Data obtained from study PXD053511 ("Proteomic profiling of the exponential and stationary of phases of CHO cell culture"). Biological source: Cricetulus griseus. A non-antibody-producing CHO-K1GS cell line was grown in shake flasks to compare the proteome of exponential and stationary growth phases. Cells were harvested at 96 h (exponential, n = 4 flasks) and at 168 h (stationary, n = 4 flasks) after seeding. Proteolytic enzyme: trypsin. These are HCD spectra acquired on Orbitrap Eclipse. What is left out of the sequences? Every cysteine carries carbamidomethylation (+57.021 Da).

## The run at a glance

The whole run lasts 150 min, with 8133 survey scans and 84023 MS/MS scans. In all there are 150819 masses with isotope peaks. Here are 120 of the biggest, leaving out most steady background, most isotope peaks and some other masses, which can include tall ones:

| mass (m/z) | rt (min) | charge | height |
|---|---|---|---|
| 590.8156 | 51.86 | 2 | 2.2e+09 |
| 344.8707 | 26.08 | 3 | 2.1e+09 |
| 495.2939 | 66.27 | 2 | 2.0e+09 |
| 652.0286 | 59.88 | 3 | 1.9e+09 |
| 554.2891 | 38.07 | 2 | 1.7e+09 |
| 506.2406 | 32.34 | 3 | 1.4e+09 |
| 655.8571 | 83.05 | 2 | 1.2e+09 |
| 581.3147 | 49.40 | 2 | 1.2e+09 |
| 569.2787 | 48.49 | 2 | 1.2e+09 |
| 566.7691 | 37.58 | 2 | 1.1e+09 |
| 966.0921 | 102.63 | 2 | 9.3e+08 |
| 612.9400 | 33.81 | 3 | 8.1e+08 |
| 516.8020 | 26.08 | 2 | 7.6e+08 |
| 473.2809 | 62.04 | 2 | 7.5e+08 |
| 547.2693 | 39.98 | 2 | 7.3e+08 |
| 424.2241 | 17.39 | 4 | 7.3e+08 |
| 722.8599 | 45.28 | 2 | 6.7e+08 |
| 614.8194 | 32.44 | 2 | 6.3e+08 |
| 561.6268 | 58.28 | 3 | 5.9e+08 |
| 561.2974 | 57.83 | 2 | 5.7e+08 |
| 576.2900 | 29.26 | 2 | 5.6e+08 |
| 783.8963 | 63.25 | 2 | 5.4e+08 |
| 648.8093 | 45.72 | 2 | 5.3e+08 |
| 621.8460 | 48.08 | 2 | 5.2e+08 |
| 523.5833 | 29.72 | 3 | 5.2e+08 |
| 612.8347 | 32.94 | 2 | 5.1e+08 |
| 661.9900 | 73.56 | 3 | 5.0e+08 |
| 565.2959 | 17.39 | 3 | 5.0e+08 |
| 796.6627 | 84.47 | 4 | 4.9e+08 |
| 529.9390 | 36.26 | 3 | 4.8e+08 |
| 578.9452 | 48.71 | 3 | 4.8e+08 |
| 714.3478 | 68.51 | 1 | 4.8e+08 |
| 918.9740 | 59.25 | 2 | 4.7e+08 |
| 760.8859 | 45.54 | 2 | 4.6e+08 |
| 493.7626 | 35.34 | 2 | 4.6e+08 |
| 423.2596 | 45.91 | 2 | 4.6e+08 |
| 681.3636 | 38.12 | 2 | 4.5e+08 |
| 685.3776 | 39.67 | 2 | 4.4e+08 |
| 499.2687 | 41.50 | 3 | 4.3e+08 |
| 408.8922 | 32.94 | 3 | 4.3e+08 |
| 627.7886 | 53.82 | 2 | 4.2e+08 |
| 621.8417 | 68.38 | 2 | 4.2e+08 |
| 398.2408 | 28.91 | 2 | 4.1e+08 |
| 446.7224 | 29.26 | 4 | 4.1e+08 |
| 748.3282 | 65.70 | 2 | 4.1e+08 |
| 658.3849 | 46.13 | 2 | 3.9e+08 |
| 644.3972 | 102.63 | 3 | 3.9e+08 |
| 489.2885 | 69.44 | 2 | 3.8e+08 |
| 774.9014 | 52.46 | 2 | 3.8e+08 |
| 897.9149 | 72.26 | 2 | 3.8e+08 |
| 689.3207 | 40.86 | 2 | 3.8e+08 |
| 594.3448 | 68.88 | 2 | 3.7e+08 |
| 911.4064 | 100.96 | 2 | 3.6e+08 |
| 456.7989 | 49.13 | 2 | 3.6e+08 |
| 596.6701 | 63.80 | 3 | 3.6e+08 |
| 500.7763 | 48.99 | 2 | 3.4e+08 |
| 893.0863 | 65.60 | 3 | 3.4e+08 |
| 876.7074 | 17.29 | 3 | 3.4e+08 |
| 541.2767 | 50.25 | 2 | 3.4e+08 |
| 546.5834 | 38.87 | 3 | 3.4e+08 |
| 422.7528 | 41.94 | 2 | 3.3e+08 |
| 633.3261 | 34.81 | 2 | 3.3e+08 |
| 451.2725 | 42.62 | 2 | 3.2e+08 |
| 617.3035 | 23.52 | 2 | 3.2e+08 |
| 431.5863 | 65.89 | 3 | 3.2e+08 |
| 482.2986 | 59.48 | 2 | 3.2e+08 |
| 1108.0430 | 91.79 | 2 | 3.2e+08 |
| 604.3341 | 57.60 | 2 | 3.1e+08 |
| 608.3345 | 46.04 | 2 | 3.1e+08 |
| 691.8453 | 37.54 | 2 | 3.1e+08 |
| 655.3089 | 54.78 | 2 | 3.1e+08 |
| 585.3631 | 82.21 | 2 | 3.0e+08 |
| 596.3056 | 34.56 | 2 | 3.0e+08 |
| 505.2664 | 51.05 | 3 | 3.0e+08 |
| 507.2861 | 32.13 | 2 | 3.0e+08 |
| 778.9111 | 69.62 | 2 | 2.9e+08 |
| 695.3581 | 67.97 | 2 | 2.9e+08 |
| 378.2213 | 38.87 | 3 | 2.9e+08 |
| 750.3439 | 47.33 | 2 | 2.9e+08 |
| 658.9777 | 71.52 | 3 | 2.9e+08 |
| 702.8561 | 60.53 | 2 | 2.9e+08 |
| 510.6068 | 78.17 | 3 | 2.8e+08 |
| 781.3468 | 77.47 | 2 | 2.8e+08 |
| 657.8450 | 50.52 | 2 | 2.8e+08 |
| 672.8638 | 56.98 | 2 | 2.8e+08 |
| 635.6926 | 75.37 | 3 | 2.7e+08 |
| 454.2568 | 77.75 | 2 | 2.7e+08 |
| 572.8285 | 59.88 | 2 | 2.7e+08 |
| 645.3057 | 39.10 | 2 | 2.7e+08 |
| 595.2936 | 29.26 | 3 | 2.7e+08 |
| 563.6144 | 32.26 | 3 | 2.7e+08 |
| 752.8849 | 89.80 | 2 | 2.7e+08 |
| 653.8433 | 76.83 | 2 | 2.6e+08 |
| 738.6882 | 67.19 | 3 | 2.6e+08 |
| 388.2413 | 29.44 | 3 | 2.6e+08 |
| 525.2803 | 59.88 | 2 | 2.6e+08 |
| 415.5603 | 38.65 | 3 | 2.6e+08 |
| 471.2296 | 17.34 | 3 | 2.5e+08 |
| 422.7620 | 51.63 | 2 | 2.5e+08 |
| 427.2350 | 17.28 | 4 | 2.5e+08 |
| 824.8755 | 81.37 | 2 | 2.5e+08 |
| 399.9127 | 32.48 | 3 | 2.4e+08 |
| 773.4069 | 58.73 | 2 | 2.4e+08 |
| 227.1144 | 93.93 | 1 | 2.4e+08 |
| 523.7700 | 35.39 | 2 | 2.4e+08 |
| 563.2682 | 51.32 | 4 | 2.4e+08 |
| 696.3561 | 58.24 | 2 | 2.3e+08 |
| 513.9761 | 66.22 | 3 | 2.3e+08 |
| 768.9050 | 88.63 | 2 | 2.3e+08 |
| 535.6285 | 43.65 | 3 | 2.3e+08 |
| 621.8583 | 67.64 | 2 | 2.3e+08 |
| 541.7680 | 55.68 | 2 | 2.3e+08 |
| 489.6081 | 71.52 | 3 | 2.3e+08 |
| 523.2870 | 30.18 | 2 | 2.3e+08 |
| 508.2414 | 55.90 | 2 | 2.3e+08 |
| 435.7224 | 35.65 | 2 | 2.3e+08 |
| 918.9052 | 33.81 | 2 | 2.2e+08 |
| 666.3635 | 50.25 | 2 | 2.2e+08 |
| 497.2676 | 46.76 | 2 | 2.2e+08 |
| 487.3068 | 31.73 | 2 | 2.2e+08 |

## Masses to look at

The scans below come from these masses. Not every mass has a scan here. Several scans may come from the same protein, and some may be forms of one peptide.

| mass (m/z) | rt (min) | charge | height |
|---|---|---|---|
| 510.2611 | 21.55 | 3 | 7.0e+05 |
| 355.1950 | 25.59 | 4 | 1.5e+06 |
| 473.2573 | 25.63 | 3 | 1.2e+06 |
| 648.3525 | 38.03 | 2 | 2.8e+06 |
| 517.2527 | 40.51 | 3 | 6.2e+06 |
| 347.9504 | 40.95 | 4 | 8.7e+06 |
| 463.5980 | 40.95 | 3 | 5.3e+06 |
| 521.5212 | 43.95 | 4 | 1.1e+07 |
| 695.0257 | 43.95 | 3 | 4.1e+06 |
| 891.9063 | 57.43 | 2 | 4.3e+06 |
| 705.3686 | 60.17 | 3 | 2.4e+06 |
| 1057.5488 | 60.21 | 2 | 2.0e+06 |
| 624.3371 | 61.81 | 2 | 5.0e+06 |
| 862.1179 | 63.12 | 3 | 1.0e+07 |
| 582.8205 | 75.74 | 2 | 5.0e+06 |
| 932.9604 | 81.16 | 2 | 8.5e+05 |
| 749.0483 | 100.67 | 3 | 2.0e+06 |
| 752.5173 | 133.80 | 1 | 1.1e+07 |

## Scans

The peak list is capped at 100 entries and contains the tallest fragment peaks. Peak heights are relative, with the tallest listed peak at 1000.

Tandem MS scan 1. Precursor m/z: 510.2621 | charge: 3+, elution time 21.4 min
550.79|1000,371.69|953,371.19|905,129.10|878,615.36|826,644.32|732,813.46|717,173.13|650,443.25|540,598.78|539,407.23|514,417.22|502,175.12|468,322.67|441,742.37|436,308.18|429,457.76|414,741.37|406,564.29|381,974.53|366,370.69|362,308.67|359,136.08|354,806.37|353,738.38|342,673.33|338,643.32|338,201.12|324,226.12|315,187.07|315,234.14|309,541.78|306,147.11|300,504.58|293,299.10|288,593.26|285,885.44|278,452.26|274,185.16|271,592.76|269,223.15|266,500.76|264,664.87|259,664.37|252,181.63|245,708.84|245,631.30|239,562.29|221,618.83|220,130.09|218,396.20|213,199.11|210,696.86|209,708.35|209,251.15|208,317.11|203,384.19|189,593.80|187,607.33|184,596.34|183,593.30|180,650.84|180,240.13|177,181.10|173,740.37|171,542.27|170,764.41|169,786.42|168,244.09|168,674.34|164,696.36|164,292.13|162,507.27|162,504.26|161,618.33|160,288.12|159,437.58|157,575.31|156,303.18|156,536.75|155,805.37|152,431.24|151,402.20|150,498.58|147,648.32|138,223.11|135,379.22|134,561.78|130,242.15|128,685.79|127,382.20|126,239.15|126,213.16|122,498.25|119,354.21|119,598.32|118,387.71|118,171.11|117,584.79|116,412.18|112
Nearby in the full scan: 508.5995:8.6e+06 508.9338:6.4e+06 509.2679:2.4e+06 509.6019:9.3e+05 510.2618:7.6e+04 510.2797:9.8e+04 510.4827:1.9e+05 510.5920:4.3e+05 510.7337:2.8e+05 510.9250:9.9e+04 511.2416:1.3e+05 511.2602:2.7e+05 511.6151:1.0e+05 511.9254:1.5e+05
First choice: HIQQHFYQNVSK
Chance of being right: 99%
From: Zinc finger protein (H671_3g8645, A0A061II37)
Peak annotations: 129.10 [y1-18] | 130.09 [y1-17] | 136.08 [immonium Y] | 147.11 [y1] | 223.15 [a2] | 234.14 [y2] | 251.15 [b2] | 322.67 [b5^2+] | 396.20 [b6^2+] | 504.26 [parent-18^3+] | 504.58 [parent-17^3+] | 507.27 [b4] | 575.31 [y5] | 598.78 [b9^2+] | 631.30 [y10-17^2+] | 644.32 [b5] | 648.32 [b10^2+] | 696.36 [y11^2+] | 696.86 [y11^2+ M+1] | 738.38 [y6] | 885.44 [y7]

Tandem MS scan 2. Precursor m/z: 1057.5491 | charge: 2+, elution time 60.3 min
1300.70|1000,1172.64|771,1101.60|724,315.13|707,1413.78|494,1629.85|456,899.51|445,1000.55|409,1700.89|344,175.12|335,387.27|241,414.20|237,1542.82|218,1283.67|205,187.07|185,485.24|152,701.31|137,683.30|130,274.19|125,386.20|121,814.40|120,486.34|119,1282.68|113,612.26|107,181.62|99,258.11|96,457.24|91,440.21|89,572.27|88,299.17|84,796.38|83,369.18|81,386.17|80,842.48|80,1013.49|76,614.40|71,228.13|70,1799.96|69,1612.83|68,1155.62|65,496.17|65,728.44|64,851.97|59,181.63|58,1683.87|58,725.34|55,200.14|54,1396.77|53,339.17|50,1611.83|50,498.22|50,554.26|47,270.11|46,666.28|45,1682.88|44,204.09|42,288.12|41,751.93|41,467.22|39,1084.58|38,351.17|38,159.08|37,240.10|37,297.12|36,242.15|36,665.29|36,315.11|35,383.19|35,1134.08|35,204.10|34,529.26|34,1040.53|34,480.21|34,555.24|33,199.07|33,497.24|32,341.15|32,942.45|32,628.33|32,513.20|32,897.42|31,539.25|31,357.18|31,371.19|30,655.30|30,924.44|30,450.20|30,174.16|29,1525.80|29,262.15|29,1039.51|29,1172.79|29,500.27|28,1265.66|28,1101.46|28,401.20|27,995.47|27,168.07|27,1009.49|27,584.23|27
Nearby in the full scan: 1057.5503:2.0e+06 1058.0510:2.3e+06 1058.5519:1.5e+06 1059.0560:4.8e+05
First choice: GEQVASEIQATTGNNQVLVR
Chance of being right: 99%
From: a variant or close relative of NADP-retinol dehydrogenase (H671_5g13949, A0A061I382)
Peak annotations: 159.08 [a2] | 175.12 [y1] | 187.07 [b2] | 200.14 [internal QV-28] | 228.13 [internal QV] | 240.10 [internal EQ-18] | 242.15 [internal IQ] | 258.11 [internal EQ] | 270.11 [internal ASE-18] | 274.19 [y2] | 288.12 [internal ASE] | 297.12 [b3-18] | 299.17 [internal QVA] | 315.13 [b3] | 339.17 [internal EQV-18] | 357.18 [internal EQV] | 371.19 [internal EIQ] | 386.20 [a4] | 387.27 [y3] | 401.20 [internal ASEI] | 414.20 [b4] | 457.24 [a5] | 467.22 [b5-18] | 485.24 [b5] | 486.34 [y4] | 554.26 [b6-18] | 555.24 [b6-17] | 572.27 [b6] | 614.40 [y5] | 683.30 [b7-18] | 701.31 [b7] | 728.44 [y6] | 796.38 [b8-18] | 814.40 [b8] | 842.48 [y7] | 899.51 [y8] | 924.44 [b9-18] | 942.45 [b9] | 995.47 [b10-18] | 1000.55 [y9] | 1013.49 [b10] | 1084.58 [y10-17] | 1101.60 [y10] | 1155.62 [y11-17] | 1172.64 [y11] | 1282.68 [y12-18] | 1283.67 [y12-17] | 1300.70 [y12] | 1413.78 [y13] | 1525.80 [y14-17] | 1542.82 [y14] | 1611.83 [y15-18] | 1612.83 [y15-17] | 1629.85 [y15] | 1682.88 [y16-18] | 1683.87 [y16-17] | 1700.89 [y16] | 1799.96 [y17]

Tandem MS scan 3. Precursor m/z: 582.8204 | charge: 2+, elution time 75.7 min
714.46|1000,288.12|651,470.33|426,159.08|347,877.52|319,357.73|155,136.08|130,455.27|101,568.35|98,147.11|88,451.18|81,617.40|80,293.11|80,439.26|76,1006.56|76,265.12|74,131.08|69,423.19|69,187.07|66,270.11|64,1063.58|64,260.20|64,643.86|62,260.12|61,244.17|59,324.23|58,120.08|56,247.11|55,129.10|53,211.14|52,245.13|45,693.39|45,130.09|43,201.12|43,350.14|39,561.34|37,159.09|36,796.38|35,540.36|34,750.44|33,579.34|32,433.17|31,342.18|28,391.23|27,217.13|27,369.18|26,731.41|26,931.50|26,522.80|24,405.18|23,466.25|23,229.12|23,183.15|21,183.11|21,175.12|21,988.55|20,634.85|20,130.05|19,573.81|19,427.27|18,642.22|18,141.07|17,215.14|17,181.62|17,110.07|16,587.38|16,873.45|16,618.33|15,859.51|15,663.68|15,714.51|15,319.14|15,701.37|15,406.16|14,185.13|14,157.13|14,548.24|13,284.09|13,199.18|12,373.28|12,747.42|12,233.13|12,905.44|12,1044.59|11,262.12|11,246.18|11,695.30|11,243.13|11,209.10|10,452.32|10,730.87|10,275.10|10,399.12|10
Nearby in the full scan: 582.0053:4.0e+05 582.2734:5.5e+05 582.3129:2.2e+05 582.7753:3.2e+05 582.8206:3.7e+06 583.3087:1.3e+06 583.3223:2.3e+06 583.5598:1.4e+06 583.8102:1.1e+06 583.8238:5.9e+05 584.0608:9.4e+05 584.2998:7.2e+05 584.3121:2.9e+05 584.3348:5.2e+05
First choice: TGEYPFPLIK
Chance of being right: 99%
From: Medium-chain specific acyl-CoA dehydrogenase, mitochondrial (Acadm, A0A9J7F7Y3)
Peak annotations: 120.08 [immonium F] | 129.10 [y1-18] | 130.09 [y1-17] | 131.08 [a2] | 136.08 [immonium Y] | 141.07 [b2-18] | 147.11 [y1] | 159.08 [b2] | 183.15 [internal PL-28] | 187.07 [internal GE] | 211.14 [internal PL] | 217.13 [internal PF-28] | 245.13 [internal PF] | 260.12 [a3] | 260.20 [y2] | 265.12 [internal EY-28] | 270.11 [b3-18] | 275.10 [internal EY-18] | 288.12 [b3] | 293.11 [internal EY] | 324.23 [internal PLI] | 342.18 [internal PFP] | 350.14 [internal GEY] | 357.73 [y6^2+] | 373.28 [y3] | 423.19 [a4] | 433.17 [b4-18] | 439.26 [y7^2+] | 451.18 [b4] | 452.32 [y4-18] | 455.27 [internal PFPL] | 470.33 [y4] | 548.24 [b5] | 568.35 [internal PFPLI] | 573.81 [parent-18^2+] | 617.40 [y5] | 695.30 [b6] | 714.46 [y6] | 877.52 [y7] | 905.44 [b8] | 988.55 [y8-18] | 1006.56 [y8] | 1063.58 [y9]

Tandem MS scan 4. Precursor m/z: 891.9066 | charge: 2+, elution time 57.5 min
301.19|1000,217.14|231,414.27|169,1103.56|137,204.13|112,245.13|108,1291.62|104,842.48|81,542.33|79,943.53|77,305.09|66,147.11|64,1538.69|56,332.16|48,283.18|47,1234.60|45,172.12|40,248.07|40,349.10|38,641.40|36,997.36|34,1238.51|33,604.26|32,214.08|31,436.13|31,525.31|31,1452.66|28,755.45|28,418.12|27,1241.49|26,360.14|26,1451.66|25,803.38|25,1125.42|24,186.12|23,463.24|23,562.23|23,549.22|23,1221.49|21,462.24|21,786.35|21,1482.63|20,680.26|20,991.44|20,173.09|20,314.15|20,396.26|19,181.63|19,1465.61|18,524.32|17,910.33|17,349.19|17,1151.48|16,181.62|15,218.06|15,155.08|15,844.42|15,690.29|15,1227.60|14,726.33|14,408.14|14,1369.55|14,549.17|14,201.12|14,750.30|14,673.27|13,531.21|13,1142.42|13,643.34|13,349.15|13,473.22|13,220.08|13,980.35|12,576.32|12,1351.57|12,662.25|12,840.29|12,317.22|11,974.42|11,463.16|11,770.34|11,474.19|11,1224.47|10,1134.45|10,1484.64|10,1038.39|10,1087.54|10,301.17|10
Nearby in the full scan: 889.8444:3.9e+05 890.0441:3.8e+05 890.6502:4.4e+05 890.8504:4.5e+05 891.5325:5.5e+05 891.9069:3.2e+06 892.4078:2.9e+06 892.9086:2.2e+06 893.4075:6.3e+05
First choice: MLSCGMCTSNVQLPGK
Chance of being right: 99%
From: NADP-retinol dehydrogenase (H671_5g13949, A0A061I382)
Peak annotations: 147.11 [y1] | 155.08 [internal PG] | 186.12 [y2-18] | 201.12 [internal LS] | 204.13 [y2] | 217.14 [a2] | 218.06 [internal CG] | 220.08 [internal SC-28] | 245.13 [b2] | 248.07 [internal SC] | 283.18 [y3-18] | 301.19 [y3] | 305.09 [internal SCG] | 314.15 [b3-18] | 332.16 [b3] | 349.10 [internal CGM] | 396.26 [y4-18] | 414.27 [y4] | 436.13 [internal SCGM] | 463.16 [internal CTSN] | 474.19 [b4-18] | 525.31 [y5-17] | 531.21 [b5-18] | 542.33 [y5] | 549.22 [b5] | 641.40 [y6] | 662.25 [b6-18] | 680.26 [b6] | 726.33 [y13^2+] | 755.45 [y7] | 840.29 [b7] | 842.48 [y8] | 943.53 [y9] | 1103.56 [y10] | 1142.42 [b10] | 1234.60 [y11] | 1241.49 [b11] | 1291.62 [y12] | 1369.55 [b12] | 1451.66 [y13] | 1452.66 [y13 M+1] | 1465.61 [b13-17] | 1482.63 [b13] | 1538.69 [y14]

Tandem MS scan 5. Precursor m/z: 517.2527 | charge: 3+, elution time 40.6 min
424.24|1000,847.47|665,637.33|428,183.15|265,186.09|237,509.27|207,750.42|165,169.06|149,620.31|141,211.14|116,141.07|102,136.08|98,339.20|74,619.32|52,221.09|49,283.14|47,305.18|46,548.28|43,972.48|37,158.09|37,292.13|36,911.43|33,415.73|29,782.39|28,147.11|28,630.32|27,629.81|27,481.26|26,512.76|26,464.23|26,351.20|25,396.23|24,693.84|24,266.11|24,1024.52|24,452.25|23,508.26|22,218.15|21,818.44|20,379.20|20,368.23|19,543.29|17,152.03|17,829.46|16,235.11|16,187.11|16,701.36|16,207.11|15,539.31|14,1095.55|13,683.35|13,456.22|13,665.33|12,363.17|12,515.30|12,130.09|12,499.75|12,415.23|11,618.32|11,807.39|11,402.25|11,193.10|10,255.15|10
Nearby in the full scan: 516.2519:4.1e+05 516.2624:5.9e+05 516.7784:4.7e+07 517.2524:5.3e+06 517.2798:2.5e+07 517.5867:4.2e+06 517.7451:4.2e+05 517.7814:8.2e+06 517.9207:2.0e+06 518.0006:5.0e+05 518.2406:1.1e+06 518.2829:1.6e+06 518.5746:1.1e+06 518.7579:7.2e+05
First choice: YGAYALENEHLNR
Chance of being right: 90%
From: NADP-retinol dehydrogenase (H671_5g13949, A0A061I382)
Peak annotations: 136.08 [immonium Y] | 158.09 [y1-17] | 193.10 [a2] | 221.09 [b2] | 292.13 [b3] | 402.25 [y3] | 456.22 [y7^2+] | 512.76 [y8^2+] | 539.31 [y4] | 548.28 [y9^2+] | 629.81 [y10^2+] | 630.32 [y10^2+ M+1] | 665.33 [y11^2+] | 693.84 [y12^2+] | 782.39 [y6] | 911.43 [y7] | 1024.52 [y8] | 1095.55 [y9]
Another precursor seems to contribute: ANPIQGFSAK/2 at m/z 516.78, with 147.11 [y1] | 186.09 [b2] | 218.15 [y2] | 283.14 [b3] | 305.18 [y3] | 396.23 [b4] | 452.25 [y4] | 509.27 [y5] | 637.33 [y6] | 750.42 [y7] | 847.47 [y8]

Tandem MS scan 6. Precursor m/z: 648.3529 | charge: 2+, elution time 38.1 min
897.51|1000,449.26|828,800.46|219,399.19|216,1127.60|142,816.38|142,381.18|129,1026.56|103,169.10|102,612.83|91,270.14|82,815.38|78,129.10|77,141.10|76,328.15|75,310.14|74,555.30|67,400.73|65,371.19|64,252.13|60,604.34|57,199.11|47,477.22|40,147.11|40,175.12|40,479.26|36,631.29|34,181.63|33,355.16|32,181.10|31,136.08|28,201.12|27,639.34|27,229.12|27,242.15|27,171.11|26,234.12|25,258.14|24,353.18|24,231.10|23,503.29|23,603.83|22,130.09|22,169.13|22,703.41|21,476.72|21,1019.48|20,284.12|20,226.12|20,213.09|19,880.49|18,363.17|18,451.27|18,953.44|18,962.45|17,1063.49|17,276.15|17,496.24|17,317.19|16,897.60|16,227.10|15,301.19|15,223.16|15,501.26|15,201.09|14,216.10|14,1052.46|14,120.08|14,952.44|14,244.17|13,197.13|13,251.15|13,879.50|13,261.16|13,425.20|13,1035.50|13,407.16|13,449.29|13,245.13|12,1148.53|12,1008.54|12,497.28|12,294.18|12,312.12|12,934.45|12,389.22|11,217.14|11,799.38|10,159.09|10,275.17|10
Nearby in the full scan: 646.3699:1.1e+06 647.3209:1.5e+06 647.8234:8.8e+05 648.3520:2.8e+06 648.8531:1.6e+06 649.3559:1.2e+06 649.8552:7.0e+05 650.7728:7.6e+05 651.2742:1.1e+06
First choice: APTEPPVTSVAAR
Chance of being right: 99%
From: Zinc finger protein (H671_3g8645, A0A061II37)
Peak annotations: 141.10 [a2] | 169.10 [b2] | 169.13 [internal PV-28] | 171.11 [internal VA] | 175.12 [y1] | 181.10 [internal PT-18] | 197.13 [internal PV] | 199.11 [internal PT] | 201.12 [internal VT] | 213.09 [internal TE-18] | 227.10 [internal EP] | 231.10 [internal TE] | 242.15 [a3] | 252.13 [b3-18] | 258.14 [internal SVA] | 270.14 [b3] | 294.18 [internal PPV] | 310.14 [internal PTE-18] | 317.19 [y3] | 328.15 [internal PTE] | 371.19 [a4] | 381.18 [b4-18] | 399.19 [b4] | 400.73 [y8^2+] | 425.20 [internal PTEP] | 449.26 [y9^2+] | 496.24 [b5] | 503.29 [y5] | 555.30 [y11-18^2+] | 603.83 [y12-18^2+] | 604.34 [y6] | 612.83 [y12^2+] | 639.34 [parent-18^2+] | 703.41 [y7] | 800.46 [y8] | 879.50 [y9-18] | 880.49 [y9-17] | 897.51 [y9] | 1008.54 [y10-18] | 1026.56 [y10] | 1127.60 [y11]
Another precursor seems to contribute: DLLHPSPEEEK/2 at m/z 647.32, with 147.11 [y1] | 229.12 [b2] | 276.15 [y2] | 479.26 [b4] | 631.29 [y5] | 815.38 [y7] | 952.44 [y8]

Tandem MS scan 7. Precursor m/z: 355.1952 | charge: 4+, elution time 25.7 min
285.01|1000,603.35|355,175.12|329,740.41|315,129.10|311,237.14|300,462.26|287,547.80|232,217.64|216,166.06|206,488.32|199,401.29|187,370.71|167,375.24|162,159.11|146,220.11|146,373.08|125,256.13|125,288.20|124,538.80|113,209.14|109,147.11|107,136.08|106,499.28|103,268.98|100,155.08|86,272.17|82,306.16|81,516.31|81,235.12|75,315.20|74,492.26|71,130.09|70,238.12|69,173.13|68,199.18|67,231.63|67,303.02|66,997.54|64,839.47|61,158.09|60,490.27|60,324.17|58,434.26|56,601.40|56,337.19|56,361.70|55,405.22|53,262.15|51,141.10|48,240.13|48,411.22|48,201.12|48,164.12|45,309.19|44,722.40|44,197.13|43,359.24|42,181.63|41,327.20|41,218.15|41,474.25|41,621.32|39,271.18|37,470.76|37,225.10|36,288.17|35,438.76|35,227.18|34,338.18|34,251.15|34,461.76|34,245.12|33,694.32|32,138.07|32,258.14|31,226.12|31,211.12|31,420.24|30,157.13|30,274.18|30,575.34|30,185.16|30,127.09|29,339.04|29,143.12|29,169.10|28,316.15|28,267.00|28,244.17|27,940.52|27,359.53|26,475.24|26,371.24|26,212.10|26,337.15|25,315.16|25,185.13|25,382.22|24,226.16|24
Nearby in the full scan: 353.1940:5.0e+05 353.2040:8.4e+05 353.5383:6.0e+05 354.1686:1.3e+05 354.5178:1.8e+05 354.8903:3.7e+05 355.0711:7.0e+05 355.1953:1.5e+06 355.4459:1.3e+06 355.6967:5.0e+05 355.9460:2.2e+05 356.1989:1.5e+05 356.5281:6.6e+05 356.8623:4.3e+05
First choice: SVHPGTVHSDLIR
Chance of being right: 99%
From: NADP-retinol dehydrogenase (H671_5g13949, A0A061I382)
Peak annotations: 158.09 [y1-17] | 159.11 [a2] | 169.10 [b2-18] | 175.12 [y1] | 238.12 [internal PGT-18] | 240.13 [internal GTV-18] | 256.13 [internal PGT] | 258.14 [internal GTV] | 271.18 [y2-17] | 288.20 [y2] | 306.16 [b3-18] | 316.15 [internal SDL] | 324.17 [b3] | 338.18 [internal TVH] | 361.70 [y6-18^2+] | 370.71 [y6^2+] | 401.29 [y3] | 411.22 [y11^3+] | 420.24 [y7^2+] | 461.76 [y8-18^2+] | 470.76 [y8^2+] | 490.27 [y9-18^2+] | 492.26 [internal PGTVH] | 499.28 [y9^2+] | 516.31 [y4] | 538.80 [y10-18^2+] | 547.80 [y10^2+] | 603.35 [y5] | 722.40 [y6-18] | 740.41 [y6] | 839.47 [y7] | 940.52 [y8] | 997.54 [y9]

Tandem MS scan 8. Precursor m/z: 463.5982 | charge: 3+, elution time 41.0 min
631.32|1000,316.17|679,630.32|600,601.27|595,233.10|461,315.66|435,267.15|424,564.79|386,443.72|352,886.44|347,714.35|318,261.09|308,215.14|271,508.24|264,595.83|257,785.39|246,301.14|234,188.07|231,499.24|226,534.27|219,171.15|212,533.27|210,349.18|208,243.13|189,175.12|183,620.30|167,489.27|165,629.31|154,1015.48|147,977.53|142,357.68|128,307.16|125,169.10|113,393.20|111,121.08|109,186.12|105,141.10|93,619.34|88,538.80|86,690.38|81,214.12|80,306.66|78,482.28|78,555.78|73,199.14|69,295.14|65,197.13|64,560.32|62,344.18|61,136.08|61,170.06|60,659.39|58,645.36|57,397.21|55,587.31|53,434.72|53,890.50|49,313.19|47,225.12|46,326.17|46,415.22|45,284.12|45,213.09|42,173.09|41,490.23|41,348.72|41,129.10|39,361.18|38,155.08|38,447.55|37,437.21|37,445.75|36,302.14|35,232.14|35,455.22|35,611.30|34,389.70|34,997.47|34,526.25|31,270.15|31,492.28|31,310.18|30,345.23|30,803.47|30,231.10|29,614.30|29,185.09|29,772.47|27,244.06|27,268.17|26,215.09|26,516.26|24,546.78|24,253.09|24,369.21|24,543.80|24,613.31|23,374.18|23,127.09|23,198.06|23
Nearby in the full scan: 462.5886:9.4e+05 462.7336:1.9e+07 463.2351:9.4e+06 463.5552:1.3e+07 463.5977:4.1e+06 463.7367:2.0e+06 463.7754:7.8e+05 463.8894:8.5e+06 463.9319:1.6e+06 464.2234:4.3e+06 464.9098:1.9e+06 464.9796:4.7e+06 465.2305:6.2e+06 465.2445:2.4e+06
First choice: VVNVSSLAHHLGR
Chance of being right: 90%
From: NADP-retinol dehydrogenase (H671_5g13949, A0A061I382)
Peak annotations: 171.15 [a2] | 175.12 [y1] | 199.14 [b2] | 232.14 [y2] | 310.18 [y5^2+] | 313.19 [b3] | 345.23 [y3] | 445.75 [y8^2+] | 482.28 [y4] | 489.27 [y9^2+] | 538.80 [y10^2+] | 587.31 [y11-17^2+] | 595.83 [y11^2+] | 619.34 [y5] | 645.36 [y12^2+] | 690.38 [y6] | 803.47 [y7] | 890.50 [y8] | 977.53 [y9]
Another precursor seems to contribute: MELETALHDSSR/3 at m/z 463.56, with 261.09 [b2] | 349.18 [y3] | 374.18 [b3] | 601.27 [y5] | 714.35 [y6] | 785.39 [y7] | 886.44 [y8] | 1015.48 [y9]

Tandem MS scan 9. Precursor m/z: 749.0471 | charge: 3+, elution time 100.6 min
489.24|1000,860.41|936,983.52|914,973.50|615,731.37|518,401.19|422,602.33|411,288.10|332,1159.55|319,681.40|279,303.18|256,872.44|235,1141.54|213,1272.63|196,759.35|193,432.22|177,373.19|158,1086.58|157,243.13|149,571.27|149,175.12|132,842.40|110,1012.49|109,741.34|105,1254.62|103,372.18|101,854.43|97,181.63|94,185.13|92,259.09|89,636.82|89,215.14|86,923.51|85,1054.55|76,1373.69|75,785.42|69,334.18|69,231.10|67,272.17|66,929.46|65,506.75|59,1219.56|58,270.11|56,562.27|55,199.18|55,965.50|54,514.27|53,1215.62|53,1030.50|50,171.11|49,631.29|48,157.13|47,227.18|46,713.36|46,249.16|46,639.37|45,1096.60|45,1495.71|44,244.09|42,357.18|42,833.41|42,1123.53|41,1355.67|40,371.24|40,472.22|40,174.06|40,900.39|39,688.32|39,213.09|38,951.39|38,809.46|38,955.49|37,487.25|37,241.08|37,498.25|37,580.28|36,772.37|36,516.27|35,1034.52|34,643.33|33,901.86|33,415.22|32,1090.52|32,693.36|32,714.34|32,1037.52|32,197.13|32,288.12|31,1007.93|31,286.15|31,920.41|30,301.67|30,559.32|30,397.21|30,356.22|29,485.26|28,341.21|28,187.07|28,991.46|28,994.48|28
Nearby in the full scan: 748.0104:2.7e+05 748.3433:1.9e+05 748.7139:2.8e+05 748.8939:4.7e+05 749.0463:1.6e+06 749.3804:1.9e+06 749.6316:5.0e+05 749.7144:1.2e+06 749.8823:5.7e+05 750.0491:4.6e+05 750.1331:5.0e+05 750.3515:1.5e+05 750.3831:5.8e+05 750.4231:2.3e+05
First choice: IATETDQIGTEIIEELGEQR
Chance of being right: 99%
From: NADP-retinol dehydrogenase (H671_5g13949, A0A061I382)
Peak annotations: 157.13 [a2] | 175.12 [y1] | 185.13 [b2] | 187.07 [internal GE] | 199.18 [internal II-28] | 213.09 [internal TE-18] | 215.14 [internal EI-28] | 227.18 [internal II] | 231.10 [internal TE] | 241.08 [internal EE-18] | 243.13 [internal EI] | 244.09 [internal DQ] | 259.09 [internal EE] | 270.11 [internal GTE-18] | 286.15 [y2-17] | 288.12 [internal GTE] | 301.67 [y5^2+] | 303.18 [y2] | 356.22 [internal EII] | 357.18 [internal DQI] | 372.18 [internal IEE] | 397.21 [b4-18] | 415.22 [b4] | 432.22 [y3] | 472.22 [y4-17] | 485.26 [internal EIIE] | 487.25 [y8^2+] | 489.24 [y4] | 516.27 [b5] | 602.33 [y5] | 631.29 [b6] | 713.36 [y6-18] | 714.34 [y6-17] | 731.37 [y6] | 741.34 [b7-18] | 759.35 [b7] | 842.40 [y7-18] | 854.43 [b8-18] | 860.41 [y7] | 872.44 [b8] | 929.46 [b9] | 955.49 [y8-18] | 973.50 [y8] | 1012.49 [b10-18] | 1030.50 [b10] | 1086.58 [y9] | 1141.54 [b11-18] | 1159.55 [b11] | 1215.62 [y10] | 1254.62 [b12-18] | 1272.63 [b12] | 1355.67 [y12-18] | 1373.69 [y12]
Another precursor seems to contribute: AVYLGELPHDQDVVEYIMNQPNVVPR/4 at m/z 749.63, with 171.11 [b2] | 272.17 [y2] | 334.18 [b3] | 371.24 [y3] | 681.40 [y6] | 809.46 [y7] | 923.51 [y8] | 1054.55 [y9]

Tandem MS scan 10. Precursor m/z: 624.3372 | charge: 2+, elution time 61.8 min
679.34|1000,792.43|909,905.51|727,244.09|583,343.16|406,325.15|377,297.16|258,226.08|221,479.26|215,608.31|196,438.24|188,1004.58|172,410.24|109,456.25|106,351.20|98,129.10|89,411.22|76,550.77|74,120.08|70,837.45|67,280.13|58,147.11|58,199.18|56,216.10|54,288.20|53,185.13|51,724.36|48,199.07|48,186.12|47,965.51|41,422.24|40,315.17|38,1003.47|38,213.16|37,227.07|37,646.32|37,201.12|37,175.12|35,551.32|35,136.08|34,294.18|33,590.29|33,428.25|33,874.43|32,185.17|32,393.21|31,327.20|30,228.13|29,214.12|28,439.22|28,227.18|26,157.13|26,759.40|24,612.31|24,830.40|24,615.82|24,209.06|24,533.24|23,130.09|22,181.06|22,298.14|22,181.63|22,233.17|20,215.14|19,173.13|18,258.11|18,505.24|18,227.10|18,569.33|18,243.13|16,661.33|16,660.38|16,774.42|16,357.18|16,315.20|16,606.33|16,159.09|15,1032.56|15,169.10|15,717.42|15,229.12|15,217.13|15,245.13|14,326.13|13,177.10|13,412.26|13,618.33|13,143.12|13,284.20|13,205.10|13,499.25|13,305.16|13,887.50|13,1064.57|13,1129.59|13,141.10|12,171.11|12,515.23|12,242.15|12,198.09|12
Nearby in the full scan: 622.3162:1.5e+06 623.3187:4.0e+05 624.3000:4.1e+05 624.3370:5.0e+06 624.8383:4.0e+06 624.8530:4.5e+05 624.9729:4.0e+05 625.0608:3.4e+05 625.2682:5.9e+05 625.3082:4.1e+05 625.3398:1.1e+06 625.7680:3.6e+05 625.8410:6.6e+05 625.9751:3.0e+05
First choice: ENVLIAEGAGFK
Chance of being right: 99%
From: Medium-chain specific acyl-CoA dehydrogenase, mitochondrial (Acadm, A0A9J7F7Y3)
Peak annotations: 120.08 [immonium F] | 129.10 [y1-18] | 130.09 [y1-17] | 147.11 [y1] | 157.13 [internal IA-28] | 177.10 [internal GF-28] | 185.13 [internal IA] | 185.17 [internal VL-28] | 186.12 [internal NV-28] | 199.18 [internal LI-28] | 205.10 [internal GF] | 213.16 [internal VL] | 214.12 [internal NV] | 216.10 [a2] | 226.08 [b2-18] | 227.07 [b2-17] | 227.18 [internal LI] | 244.09 [b2] | 258.11 [internal AEG] | 294.18 [y2] | 315.17 [a3] | 325.15 [b3-18] | 326.13 [b3-17] | 327.20 [internal NVL] | 343.16 [b3] | 351.20 [y3] | 422.24 [y4] | 428.25 [a4] | 438.24 [b4-18] | 439.22 [b4-17] | 456.25 [b4] | 479.26 [y5] | 551.32 [b5-18] | 569.33 [b5] | 590.29 [y6-18] | 608.31 [y6] | 615.82 [parent-17^2+] | 661.33 [y7-18] | 679.34 [y7] | 774.42 [y8-18] | 792.43 [y8] | 887.50 [y9-18] | 905.51 [y9] | 1004.58 [y10]

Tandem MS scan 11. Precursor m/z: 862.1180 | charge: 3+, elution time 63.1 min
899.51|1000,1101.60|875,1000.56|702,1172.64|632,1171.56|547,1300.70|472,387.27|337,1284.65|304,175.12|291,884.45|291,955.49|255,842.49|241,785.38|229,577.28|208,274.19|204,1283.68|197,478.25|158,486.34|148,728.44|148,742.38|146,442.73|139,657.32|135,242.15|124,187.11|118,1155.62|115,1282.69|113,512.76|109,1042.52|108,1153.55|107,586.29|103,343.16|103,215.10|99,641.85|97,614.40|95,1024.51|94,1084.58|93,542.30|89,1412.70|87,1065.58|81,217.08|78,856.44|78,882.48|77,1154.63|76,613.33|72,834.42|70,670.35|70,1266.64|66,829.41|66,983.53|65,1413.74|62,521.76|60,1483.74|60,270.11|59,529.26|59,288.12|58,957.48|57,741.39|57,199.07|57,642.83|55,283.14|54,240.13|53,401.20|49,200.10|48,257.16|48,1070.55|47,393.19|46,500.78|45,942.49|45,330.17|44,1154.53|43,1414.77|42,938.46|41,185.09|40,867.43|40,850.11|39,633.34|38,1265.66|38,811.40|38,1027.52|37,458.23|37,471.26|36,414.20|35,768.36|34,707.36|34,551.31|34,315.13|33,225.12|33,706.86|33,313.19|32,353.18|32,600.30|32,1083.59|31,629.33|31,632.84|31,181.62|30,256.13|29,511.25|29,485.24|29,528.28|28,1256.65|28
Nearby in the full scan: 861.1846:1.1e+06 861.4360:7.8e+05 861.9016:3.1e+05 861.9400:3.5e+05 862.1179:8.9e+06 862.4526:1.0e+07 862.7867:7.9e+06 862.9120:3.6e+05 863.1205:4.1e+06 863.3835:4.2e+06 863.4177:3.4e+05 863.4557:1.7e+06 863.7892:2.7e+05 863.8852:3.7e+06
Relative to scan 2, this peptide measures about 470.25 Da heavier. The peaks in common include that scan's y5, y6, y7, y8, y9, y10, y11 and y12. Moved by the same mass: scan 2's b2 to 657.32 (b6 here), b3 to 785.38 (b7 here), b4 to 884.45 (b8 here), b5 to 955.49 (b9 here), b6 to 1042.52 (b10 here).
First choice: DVQKGEQVASEIQATTGNNQVLVR
Chance of being right: 99%
From: a variant or close relative of NADP-retinol dehydrogenase (H671_5g13949, A0A061I382)
Peak annotations: 175.12 [y1] | 187.11 [a2] | 199.07 [internal SE-18] | 200.10 [internal QA] | 215.10 [b2] | 217.08 [internal SE] | 242.15 [internal IQ] | 256.13 [b5-17^2+] | 257.16 [y2-17] | 270.11 [internal ASE-18] | 274.19 [y2] | 288.12 [internal ASE] | 313.19 [internal IQA] | 315.13 [internal GEQ] | 330.17 [internal SEI] | 343.16 [b3] | 387.27 [y3] | 393.19 [b7^2+] | 401.20 [internal ASEI] | 414.20 [internal GEQV] | 442.73 [b8^2+] | 458.23 [internal SEIQ] | 471.26 [b4] | 478.25 [b9^2+] | 486.34 [y4] | 500.78 [y9^2+] | 511.25 [b5-17] | 512.76 [b10-18^2+] | 521.76 [b10^2+] | 528.28 [b5] | 542.30 [y10-18^2+] | 551.31 [y10^2+] | 577.28 [b11-18^2+] | 586.29 [b11^2+] | 614.40 [y5] | 629.33 [a6] | 641.85 [y12-18^2+] | 642.83 [b12^2+] | 657.32 [b6] | 706.86 [b13^2+] | 707.36 [b13^2+ M+1] | 728.44 [y6] | 742.38 [b14^2+] | 768.36 [b7-17] | 785.38 [b7] | 834.42 [b16-18^2+] | 842.49 [y7] | 856.44 [parent-17^3+] | 867.43 [b8-17] | 882.48 [y8-17] | 884.45 [b8] | 899.51 [y8] | 938.46 [b9-17] | 955.49 [b9] | 983.53 [y9-17] | 1000.56 [y9] | 1024.51 [b10-18] | 1042.52 [b10] | 1083.59 [y10-18] | 1084.58 [y10-17] | 1101.60 [y10] | 1153.55 [b11-18] | 1154.53 [b11-17] | 1154.63 [y11-18] | 1155.62 [y11-17] | 1171.56 [b11] | 1172.64 [y11] | 1256.65 [a12] | 1266.64 [b12-18] | 1282.69 [y12-18] | 1283.68 [y12-17] | 1284.65 [b12] | 1300.70 [y12] | 1412.70 [b13] | 1483.74 [b14]

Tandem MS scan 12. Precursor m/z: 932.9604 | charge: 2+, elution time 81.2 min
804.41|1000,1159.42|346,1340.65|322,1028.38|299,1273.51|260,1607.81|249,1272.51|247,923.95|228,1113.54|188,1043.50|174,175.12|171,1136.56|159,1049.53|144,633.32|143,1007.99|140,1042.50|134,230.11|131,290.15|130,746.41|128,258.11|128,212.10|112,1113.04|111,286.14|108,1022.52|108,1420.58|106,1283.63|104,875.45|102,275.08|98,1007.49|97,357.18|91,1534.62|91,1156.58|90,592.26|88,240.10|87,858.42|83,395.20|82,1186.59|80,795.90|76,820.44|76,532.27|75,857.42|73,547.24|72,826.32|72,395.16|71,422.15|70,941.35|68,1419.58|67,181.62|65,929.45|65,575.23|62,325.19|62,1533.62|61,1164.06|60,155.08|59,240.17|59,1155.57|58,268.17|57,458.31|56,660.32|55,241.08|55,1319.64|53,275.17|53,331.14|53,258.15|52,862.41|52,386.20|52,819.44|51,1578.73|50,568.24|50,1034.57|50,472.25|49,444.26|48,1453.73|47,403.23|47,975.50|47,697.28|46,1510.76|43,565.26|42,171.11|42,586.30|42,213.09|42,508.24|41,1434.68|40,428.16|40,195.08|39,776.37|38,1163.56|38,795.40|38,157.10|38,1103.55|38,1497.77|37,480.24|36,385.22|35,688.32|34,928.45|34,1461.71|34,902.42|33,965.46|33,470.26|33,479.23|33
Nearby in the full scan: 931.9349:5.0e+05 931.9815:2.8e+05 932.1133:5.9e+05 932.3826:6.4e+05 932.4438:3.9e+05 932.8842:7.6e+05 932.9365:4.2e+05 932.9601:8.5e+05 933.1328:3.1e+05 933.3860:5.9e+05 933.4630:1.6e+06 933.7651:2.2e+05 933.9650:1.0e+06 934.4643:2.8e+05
First choice: QEPGLGFNFELTEQQK
Chance of being right: 99%
From: Medium-chain specific acyl-CoA dehydrogenase, mitochondrial (Acadm, A0A9J7F7Y3)
Peak annotations: 230.11 [a2] | 240.10 [b2-18] | 241.08 [b2-17] | 258.11 [b2] | 258.15 [y2-17] | 268.17 [internal PGL] | 275.17 [y2] | 325.19 [internal PGLG] | 385.22 [y3-18] | 386.20 [y3-17] | 395.16 [b4-17] | 403.23 [y3] | 472.25 [internal PGLGF] | 508.24 [b5-17] | 532.27 [y4] | 565.26 [b6-17] | 586.30 [internal PGLGFN] | 633.32 [y5] | 746.41 [y6] | 795.40 [y14-18^2+] | 795.90 [y14-17^2+] | 804.41 [y14^2+] | 858.42 [y7-17] | 875.45 [y7] | 923.95 [parent-18^2+] | 1022.52 [y8] | 1136.56 [y9] | 1283.63 [y10] | 1340.65 [y11] | 1453.73 [y12] | 1510.76 [y13] | 1607.81 [y14]

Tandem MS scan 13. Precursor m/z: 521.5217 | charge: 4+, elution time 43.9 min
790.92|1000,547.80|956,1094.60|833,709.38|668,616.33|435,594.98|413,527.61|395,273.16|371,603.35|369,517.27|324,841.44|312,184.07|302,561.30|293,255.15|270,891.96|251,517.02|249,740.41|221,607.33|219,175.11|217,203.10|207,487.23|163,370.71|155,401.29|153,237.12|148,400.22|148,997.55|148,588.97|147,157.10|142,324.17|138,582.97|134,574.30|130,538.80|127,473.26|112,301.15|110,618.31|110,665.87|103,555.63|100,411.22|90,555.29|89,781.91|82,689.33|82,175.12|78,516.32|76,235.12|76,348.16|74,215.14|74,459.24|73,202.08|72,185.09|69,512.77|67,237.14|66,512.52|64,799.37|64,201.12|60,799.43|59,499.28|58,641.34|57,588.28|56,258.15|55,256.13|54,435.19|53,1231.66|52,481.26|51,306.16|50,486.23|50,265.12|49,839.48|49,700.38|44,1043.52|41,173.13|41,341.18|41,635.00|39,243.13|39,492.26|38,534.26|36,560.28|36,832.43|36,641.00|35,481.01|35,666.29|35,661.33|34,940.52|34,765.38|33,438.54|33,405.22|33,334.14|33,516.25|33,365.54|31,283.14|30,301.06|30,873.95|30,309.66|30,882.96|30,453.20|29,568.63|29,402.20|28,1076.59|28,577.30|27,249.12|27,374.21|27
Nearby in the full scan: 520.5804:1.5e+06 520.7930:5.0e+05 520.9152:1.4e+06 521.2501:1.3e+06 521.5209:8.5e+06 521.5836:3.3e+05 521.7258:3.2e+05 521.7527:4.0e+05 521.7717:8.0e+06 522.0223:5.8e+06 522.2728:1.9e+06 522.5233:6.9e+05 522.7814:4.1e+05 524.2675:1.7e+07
Compared with scan 7, this peptide measures about 665.31 Da heavier. The peaks in common include scan 7's y6, y6^2+, y7, y8, y9, y9^2+, y10^2+ and y11^3+.
First choice: GSGVTTYSVHPGTVHSDLIR
Chance of being right: 99%
From: NADP-retinol dehydrogenase (H671_5g13949, A0A061I382)
Peak annotations: 157.10 [internal GV] | 173.13 [internal VT-28] | 175.11 [internal TT-28] | 175.12 [y1] | 184.07 [b3-18] | 185.09 [internal TT-18] | 201.12 [internal VT] | 202.08 [b3] | 203.10 [internal TT] | 235.12 [internal HP] | 237.12 [internal TY-28] | 237.14 [internal VH] | 256.13 [internal PGT] | 258.15 [internal GVT] | 265.12 [internal TY] | 273.16 [a4] | 283.14 [b4-18] | 301.15 [b4] | 306.16 [internal SVH-18] | 324.17 [internal SVH] | 365.54 [y10^3+] | 370.71 [y6^2+] | 374.21 [a5] | 401.29 [y3] | 402.20 [b5] | 411.22 [y11^3+] | 453.20 [internal TTYS] | 473.26 [y13^3+] | 486.23 [b10-18^2+] | 487.23 [internal YSVH] | 492.26 [internal PGTVH] | 499.28 [y9^2+] | 516.32 [y4] | 517.02 [parent-18^4+] | 517.27 [parent-17^4+] | 527.61 [y14^3+] | 538.80 [y10-18^2+] | 547.80 [y10^2+] | 561.30 [y15^3+] | 594.98 [y16^3+] | 603.35 [y5] | 607.33 [y11-18^2+] | 616.33 [y11^2+] | 665.87 [y12^2+] | 700.38 [y13-18^2+] | 709.38 [y13^2+] | 740.41 [y6] | 781.91 [y14-18^2+] | 790.92 [y14^2+] | 832.43 [y15-18^2+] | 839.48 [y7] | 841.44 [y15^2+] | 882.96 [y16-18^2+] | 891.96 [y16^2+] | 940.52 [y8] | 997.55 [y9] | 1076.59 [y10-18] | 1094.60 [y10] | 1231.66 [y11]

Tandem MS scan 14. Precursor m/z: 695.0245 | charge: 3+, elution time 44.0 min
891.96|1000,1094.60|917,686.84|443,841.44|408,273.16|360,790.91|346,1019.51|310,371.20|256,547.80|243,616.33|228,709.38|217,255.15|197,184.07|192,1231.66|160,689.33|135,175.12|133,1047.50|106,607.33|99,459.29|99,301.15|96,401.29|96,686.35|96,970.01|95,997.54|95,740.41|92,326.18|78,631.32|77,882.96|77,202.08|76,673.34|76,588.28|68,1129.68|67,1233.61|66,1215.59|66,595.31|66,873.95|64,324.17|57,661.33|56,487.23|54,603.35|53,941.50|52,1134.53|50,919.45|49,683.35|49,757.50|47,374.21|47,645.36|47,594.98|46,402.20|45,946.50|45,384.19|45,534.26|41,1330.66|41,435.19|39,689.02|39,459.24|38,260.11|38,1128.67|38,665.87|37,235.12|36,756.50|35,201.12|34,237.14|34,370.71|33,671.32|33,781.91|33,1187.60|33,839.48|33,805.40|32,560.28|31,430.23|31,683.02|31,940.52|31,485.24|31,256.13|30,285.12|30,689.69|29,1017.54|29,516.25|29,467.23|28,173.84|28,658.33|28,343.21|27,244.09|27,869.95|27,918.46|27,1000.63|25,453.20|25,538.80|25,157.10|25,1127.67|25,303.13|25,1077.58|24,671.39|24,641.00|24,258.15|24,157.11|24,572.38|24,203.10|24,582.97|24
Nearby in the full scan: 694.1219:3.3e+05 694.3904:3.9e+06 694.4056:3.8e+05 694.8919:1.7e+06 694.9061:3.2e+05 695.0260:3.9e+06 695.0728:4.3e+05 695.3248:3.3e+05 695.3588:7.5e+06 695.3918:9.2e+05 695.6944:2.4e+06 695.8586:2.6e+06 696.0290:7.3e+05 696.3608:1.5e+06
The same neutral mass as scan 13, at another charge and at about the same time. Shared peaks include scan 13's y10^2+, y11, y11^2+, y12^2+, y13^2+, y14^2+, y15^2+ and y16^2+.
First choice: GSGVTTYSVHPGTVHSDLIR
Chance of being right: 99%
From: NADP-retinol dehydrogenase (H671_5g13949, A0A061I382)
Peak annotations: 157.10 [internal GV] | 157.11 [y1-18] | 175.12 [y1] | 184.07 [b3-18] | 201.12 [internal VT] | 202.08 [b3] | 203.10 [internal TT] | 235.12 [internal HP] | 237.14 [internal VH] | 256.13 [internal PGT] | 258.15 [internal GVT] | 273.16 [a4] | 301.15 [b4] | 324.17 [internal SVH] | 370.71 [y6^2+] | 374.21 [a5] | 384.19 [b5-18] | 401.29 [y3] | 402.20 [b5] | 453.20 [internal TTYS] | 485.24 [b6-18] | 487.23 [internal YSVH] | 538.80 [y10-18^2+] | 547.80 [y10^2+] | 603.35 [y5] | 607.33 [y11-18^2+] | 616.33 [y11^2+] | 665.87 [y12^2+] | 689.02 [parent-18^3+] | 709.38 [y13^2+] | 740.41 [y6] | 781.91 [y14-18^2+] | 790.91 [y14^2+] | 839.48 [y7] | 841.44 [y15^2+] | 882.96 [y16-18^2+] | 891.96 [y16^2+] | 940.52 [y8] | 941.50 [y17^2+] | 970.01 [y18^2+] | 997.54 [y9] | 1077.58 [y10-17] | 1094.60 [y10] | 1231.66 [y11]
Another precursor seems to contribute: VCEEIAIIPSKK/2 at m/z 693.89, with 260.11 [b2] | 459.29 [y4] | 572.38 [y5] | 756.50 [y7] | 1127.67 [y10]

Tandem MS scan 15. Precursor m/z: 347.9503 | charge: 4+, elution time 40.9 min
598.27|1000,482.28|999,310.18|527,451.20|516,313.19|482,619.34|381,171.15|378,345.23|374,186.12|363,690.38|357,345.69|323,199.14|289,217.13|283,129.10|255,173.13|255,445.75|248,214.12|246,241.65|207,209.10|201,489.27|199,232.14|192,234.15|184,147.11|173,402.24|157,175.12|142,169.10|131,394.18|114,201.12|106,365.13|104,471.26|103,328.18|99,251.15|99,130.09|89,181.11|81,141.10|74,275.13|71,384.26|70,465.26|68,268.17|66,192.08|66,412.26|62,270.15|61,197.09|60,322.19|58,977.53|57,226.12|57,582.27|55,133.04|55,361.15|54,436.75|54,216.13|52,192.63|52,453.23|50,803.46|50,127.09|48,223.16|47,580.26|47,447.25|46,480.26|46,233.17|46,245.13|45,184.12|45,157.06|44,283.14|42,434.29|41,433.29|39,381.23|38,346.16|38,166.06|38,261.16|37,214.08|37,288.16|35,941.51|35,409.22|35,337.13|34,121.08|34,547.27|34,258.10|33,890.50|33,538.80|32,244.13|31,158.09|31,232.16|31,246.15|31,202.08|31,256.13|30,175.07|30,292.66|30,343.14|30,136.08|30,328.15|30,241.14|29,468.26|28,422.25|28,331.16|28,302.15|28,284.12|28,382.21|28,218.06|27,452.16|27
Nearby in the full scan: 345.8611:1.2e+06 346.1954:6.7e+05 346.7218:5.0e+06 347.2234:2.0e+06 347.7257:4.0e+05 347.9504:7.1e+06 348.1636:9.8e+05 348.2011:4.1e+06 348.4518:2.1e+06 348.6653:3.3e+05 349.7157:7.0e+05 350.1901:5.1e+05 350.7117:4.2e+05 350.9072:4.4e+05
Same neutral mass as scan 8, at another charge and at about the same time. The peaks in common include that scan's y5^2+, y6, y7, y8, y8^2+, y9, y9^2+ and y10^2+.
First choice: VVNVSSLAHHLGR
Chance of being right: 99%
From: NADP-retinol dehydrogenase (H671_5g13949, A0A061I382)
Peak annotations: 157.06 [internal SS-18] | 158.09 [y1-17] | 171.15 [a2] | 173.13 [internal SL-28] | 175.07 [internal SS] | 175.12 [y1] | 181.11 [internal AH-28] | 186.12 [internal VN-28] | 199.14 [b2] | 201.12 [internal SL] | 209.10 [internal AH] | 214.12 [internal VN] | 223.16 [internal HL-28] | 232.14 [y2] | 241.65 [y4^2+] | 251.15 [internal HL] | 270.15 [internal SSL-18] | 275.13 [internal HH] | 288.16 [internal SSL] | 310.18 [y5^2+] | 313.19 [b3] | 322.19 [internal LAH] | 345.23 [y3] | 345.69 [y6^2+] | 346.16 [internal AHH] | 384.26 [a4] | 402.24 [y7^2+] | 409.22 [internal SLAH] | 412.26 [b4] | 436.75 [y8-18^2+] | 445.75 [y8^2+] | 465.26 [y4-17] | 480.26 [y9-18^2+] | 482.28 [y4] | 489.27 [y9^2+] | 538.80 [y10^2+] | 619.34 [y5] | 690.38 [y6] | 803.46 [y7] | 890.50 [y8] | 977.53 [y9]

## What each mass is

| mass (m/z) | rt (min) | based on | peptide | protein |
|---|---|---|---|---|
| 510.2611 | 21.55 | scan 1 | HIQQHFYQNVSK | Zinc finger protein (A0A061II37) |
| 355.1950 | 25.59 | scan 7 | SVHPGTVHSDLIR | NADP-retinol dehydrogenase (A0A061I382) |
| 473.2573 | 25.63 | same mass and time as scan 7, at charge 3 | SVHPGTVHSDLIR | NADP-retinol dehydrogenase (A0A061I382) |
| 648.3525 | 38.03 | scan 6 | APTEPPVTSVAAR | Zinc finger protein (A0A061II37) |
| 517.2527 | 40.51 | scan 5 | YGAYALENEHLNR | NADP-retinol dehydrogenase (A0A061I382) |
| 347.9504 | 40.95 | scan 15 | VVNVSSLAHHLGR | NADP-retinol dehydrogenase (A0A061I382) |
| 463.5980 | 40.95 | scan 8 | VVNVSSLAHHLGR | NADP-retinol dehydrogenase (A0A061I382) |
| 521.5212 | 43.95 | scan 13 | GSGVTTYSVHPGTVHSDLIR | NADP-retinol dehydrogenase (A0A061I382) |
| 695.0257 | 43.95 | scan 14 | GSGVTTYSVHPGTVHSDLIR | NADP-retinol dehydrogenase (A0A061I382) |
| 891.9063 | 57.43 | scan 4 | MLSCGMCTSNVQLPGK | NADP-retinol dehydrogenase (A0A061I382) |
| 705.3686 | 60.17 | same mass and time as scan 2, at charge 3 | GEQVASEIQATTGNNQVLVR | a variant or close relative of NADP-retinol dehydrogenase (A0A061I382) |
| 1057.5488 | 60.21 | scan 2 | GEQVASEIQATTGNNQVLVR | a variant or close relative of NADP-retinol dehydrogenase (A0A061I382) |
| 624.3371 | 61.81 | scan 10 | ENVLIAEGAGFK | Acadm |
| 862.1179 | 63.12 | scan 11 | DVQKGEQVASEIQATTGNNQVLVR | a variant or close relative of NADP-retinol dehydrogenase (A0A061I382) |
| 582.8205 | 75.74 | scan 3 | TGEYPFPLIK | Acadm |
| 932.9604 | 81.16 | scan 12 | QEPGLGFNFELTEQQK | Acadm |
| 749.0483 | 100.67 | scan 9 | IATETDQIGTEIIEELGEQR | NADP-retinol dehydrogenase (A0A061I382) |
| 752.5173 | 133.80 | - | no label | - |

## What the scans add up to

- Scans 1 and 6: 2 peptides of Zinc finger protein (H671_3g8645, A0A061II37). These scans cover residues 899-910 and 966-978 of its 1289 residues.
- Scans 2, 4, 5, 7, 8, 9, 11, 13, 14 and 15: 8 peptides of NADP-retinol dehydrogenase (H671_5g13949, A0A061I382) or of its close relatives.
- Scans 3, 10 and 12: 3 peptides of Medium-chain specific acyl-CoA dehydrogenase, mitochondrial (Acadm, A0A9J7F7Y3). These scans cover residues 34-49, 73-82 and 263-274 of its 424 residues.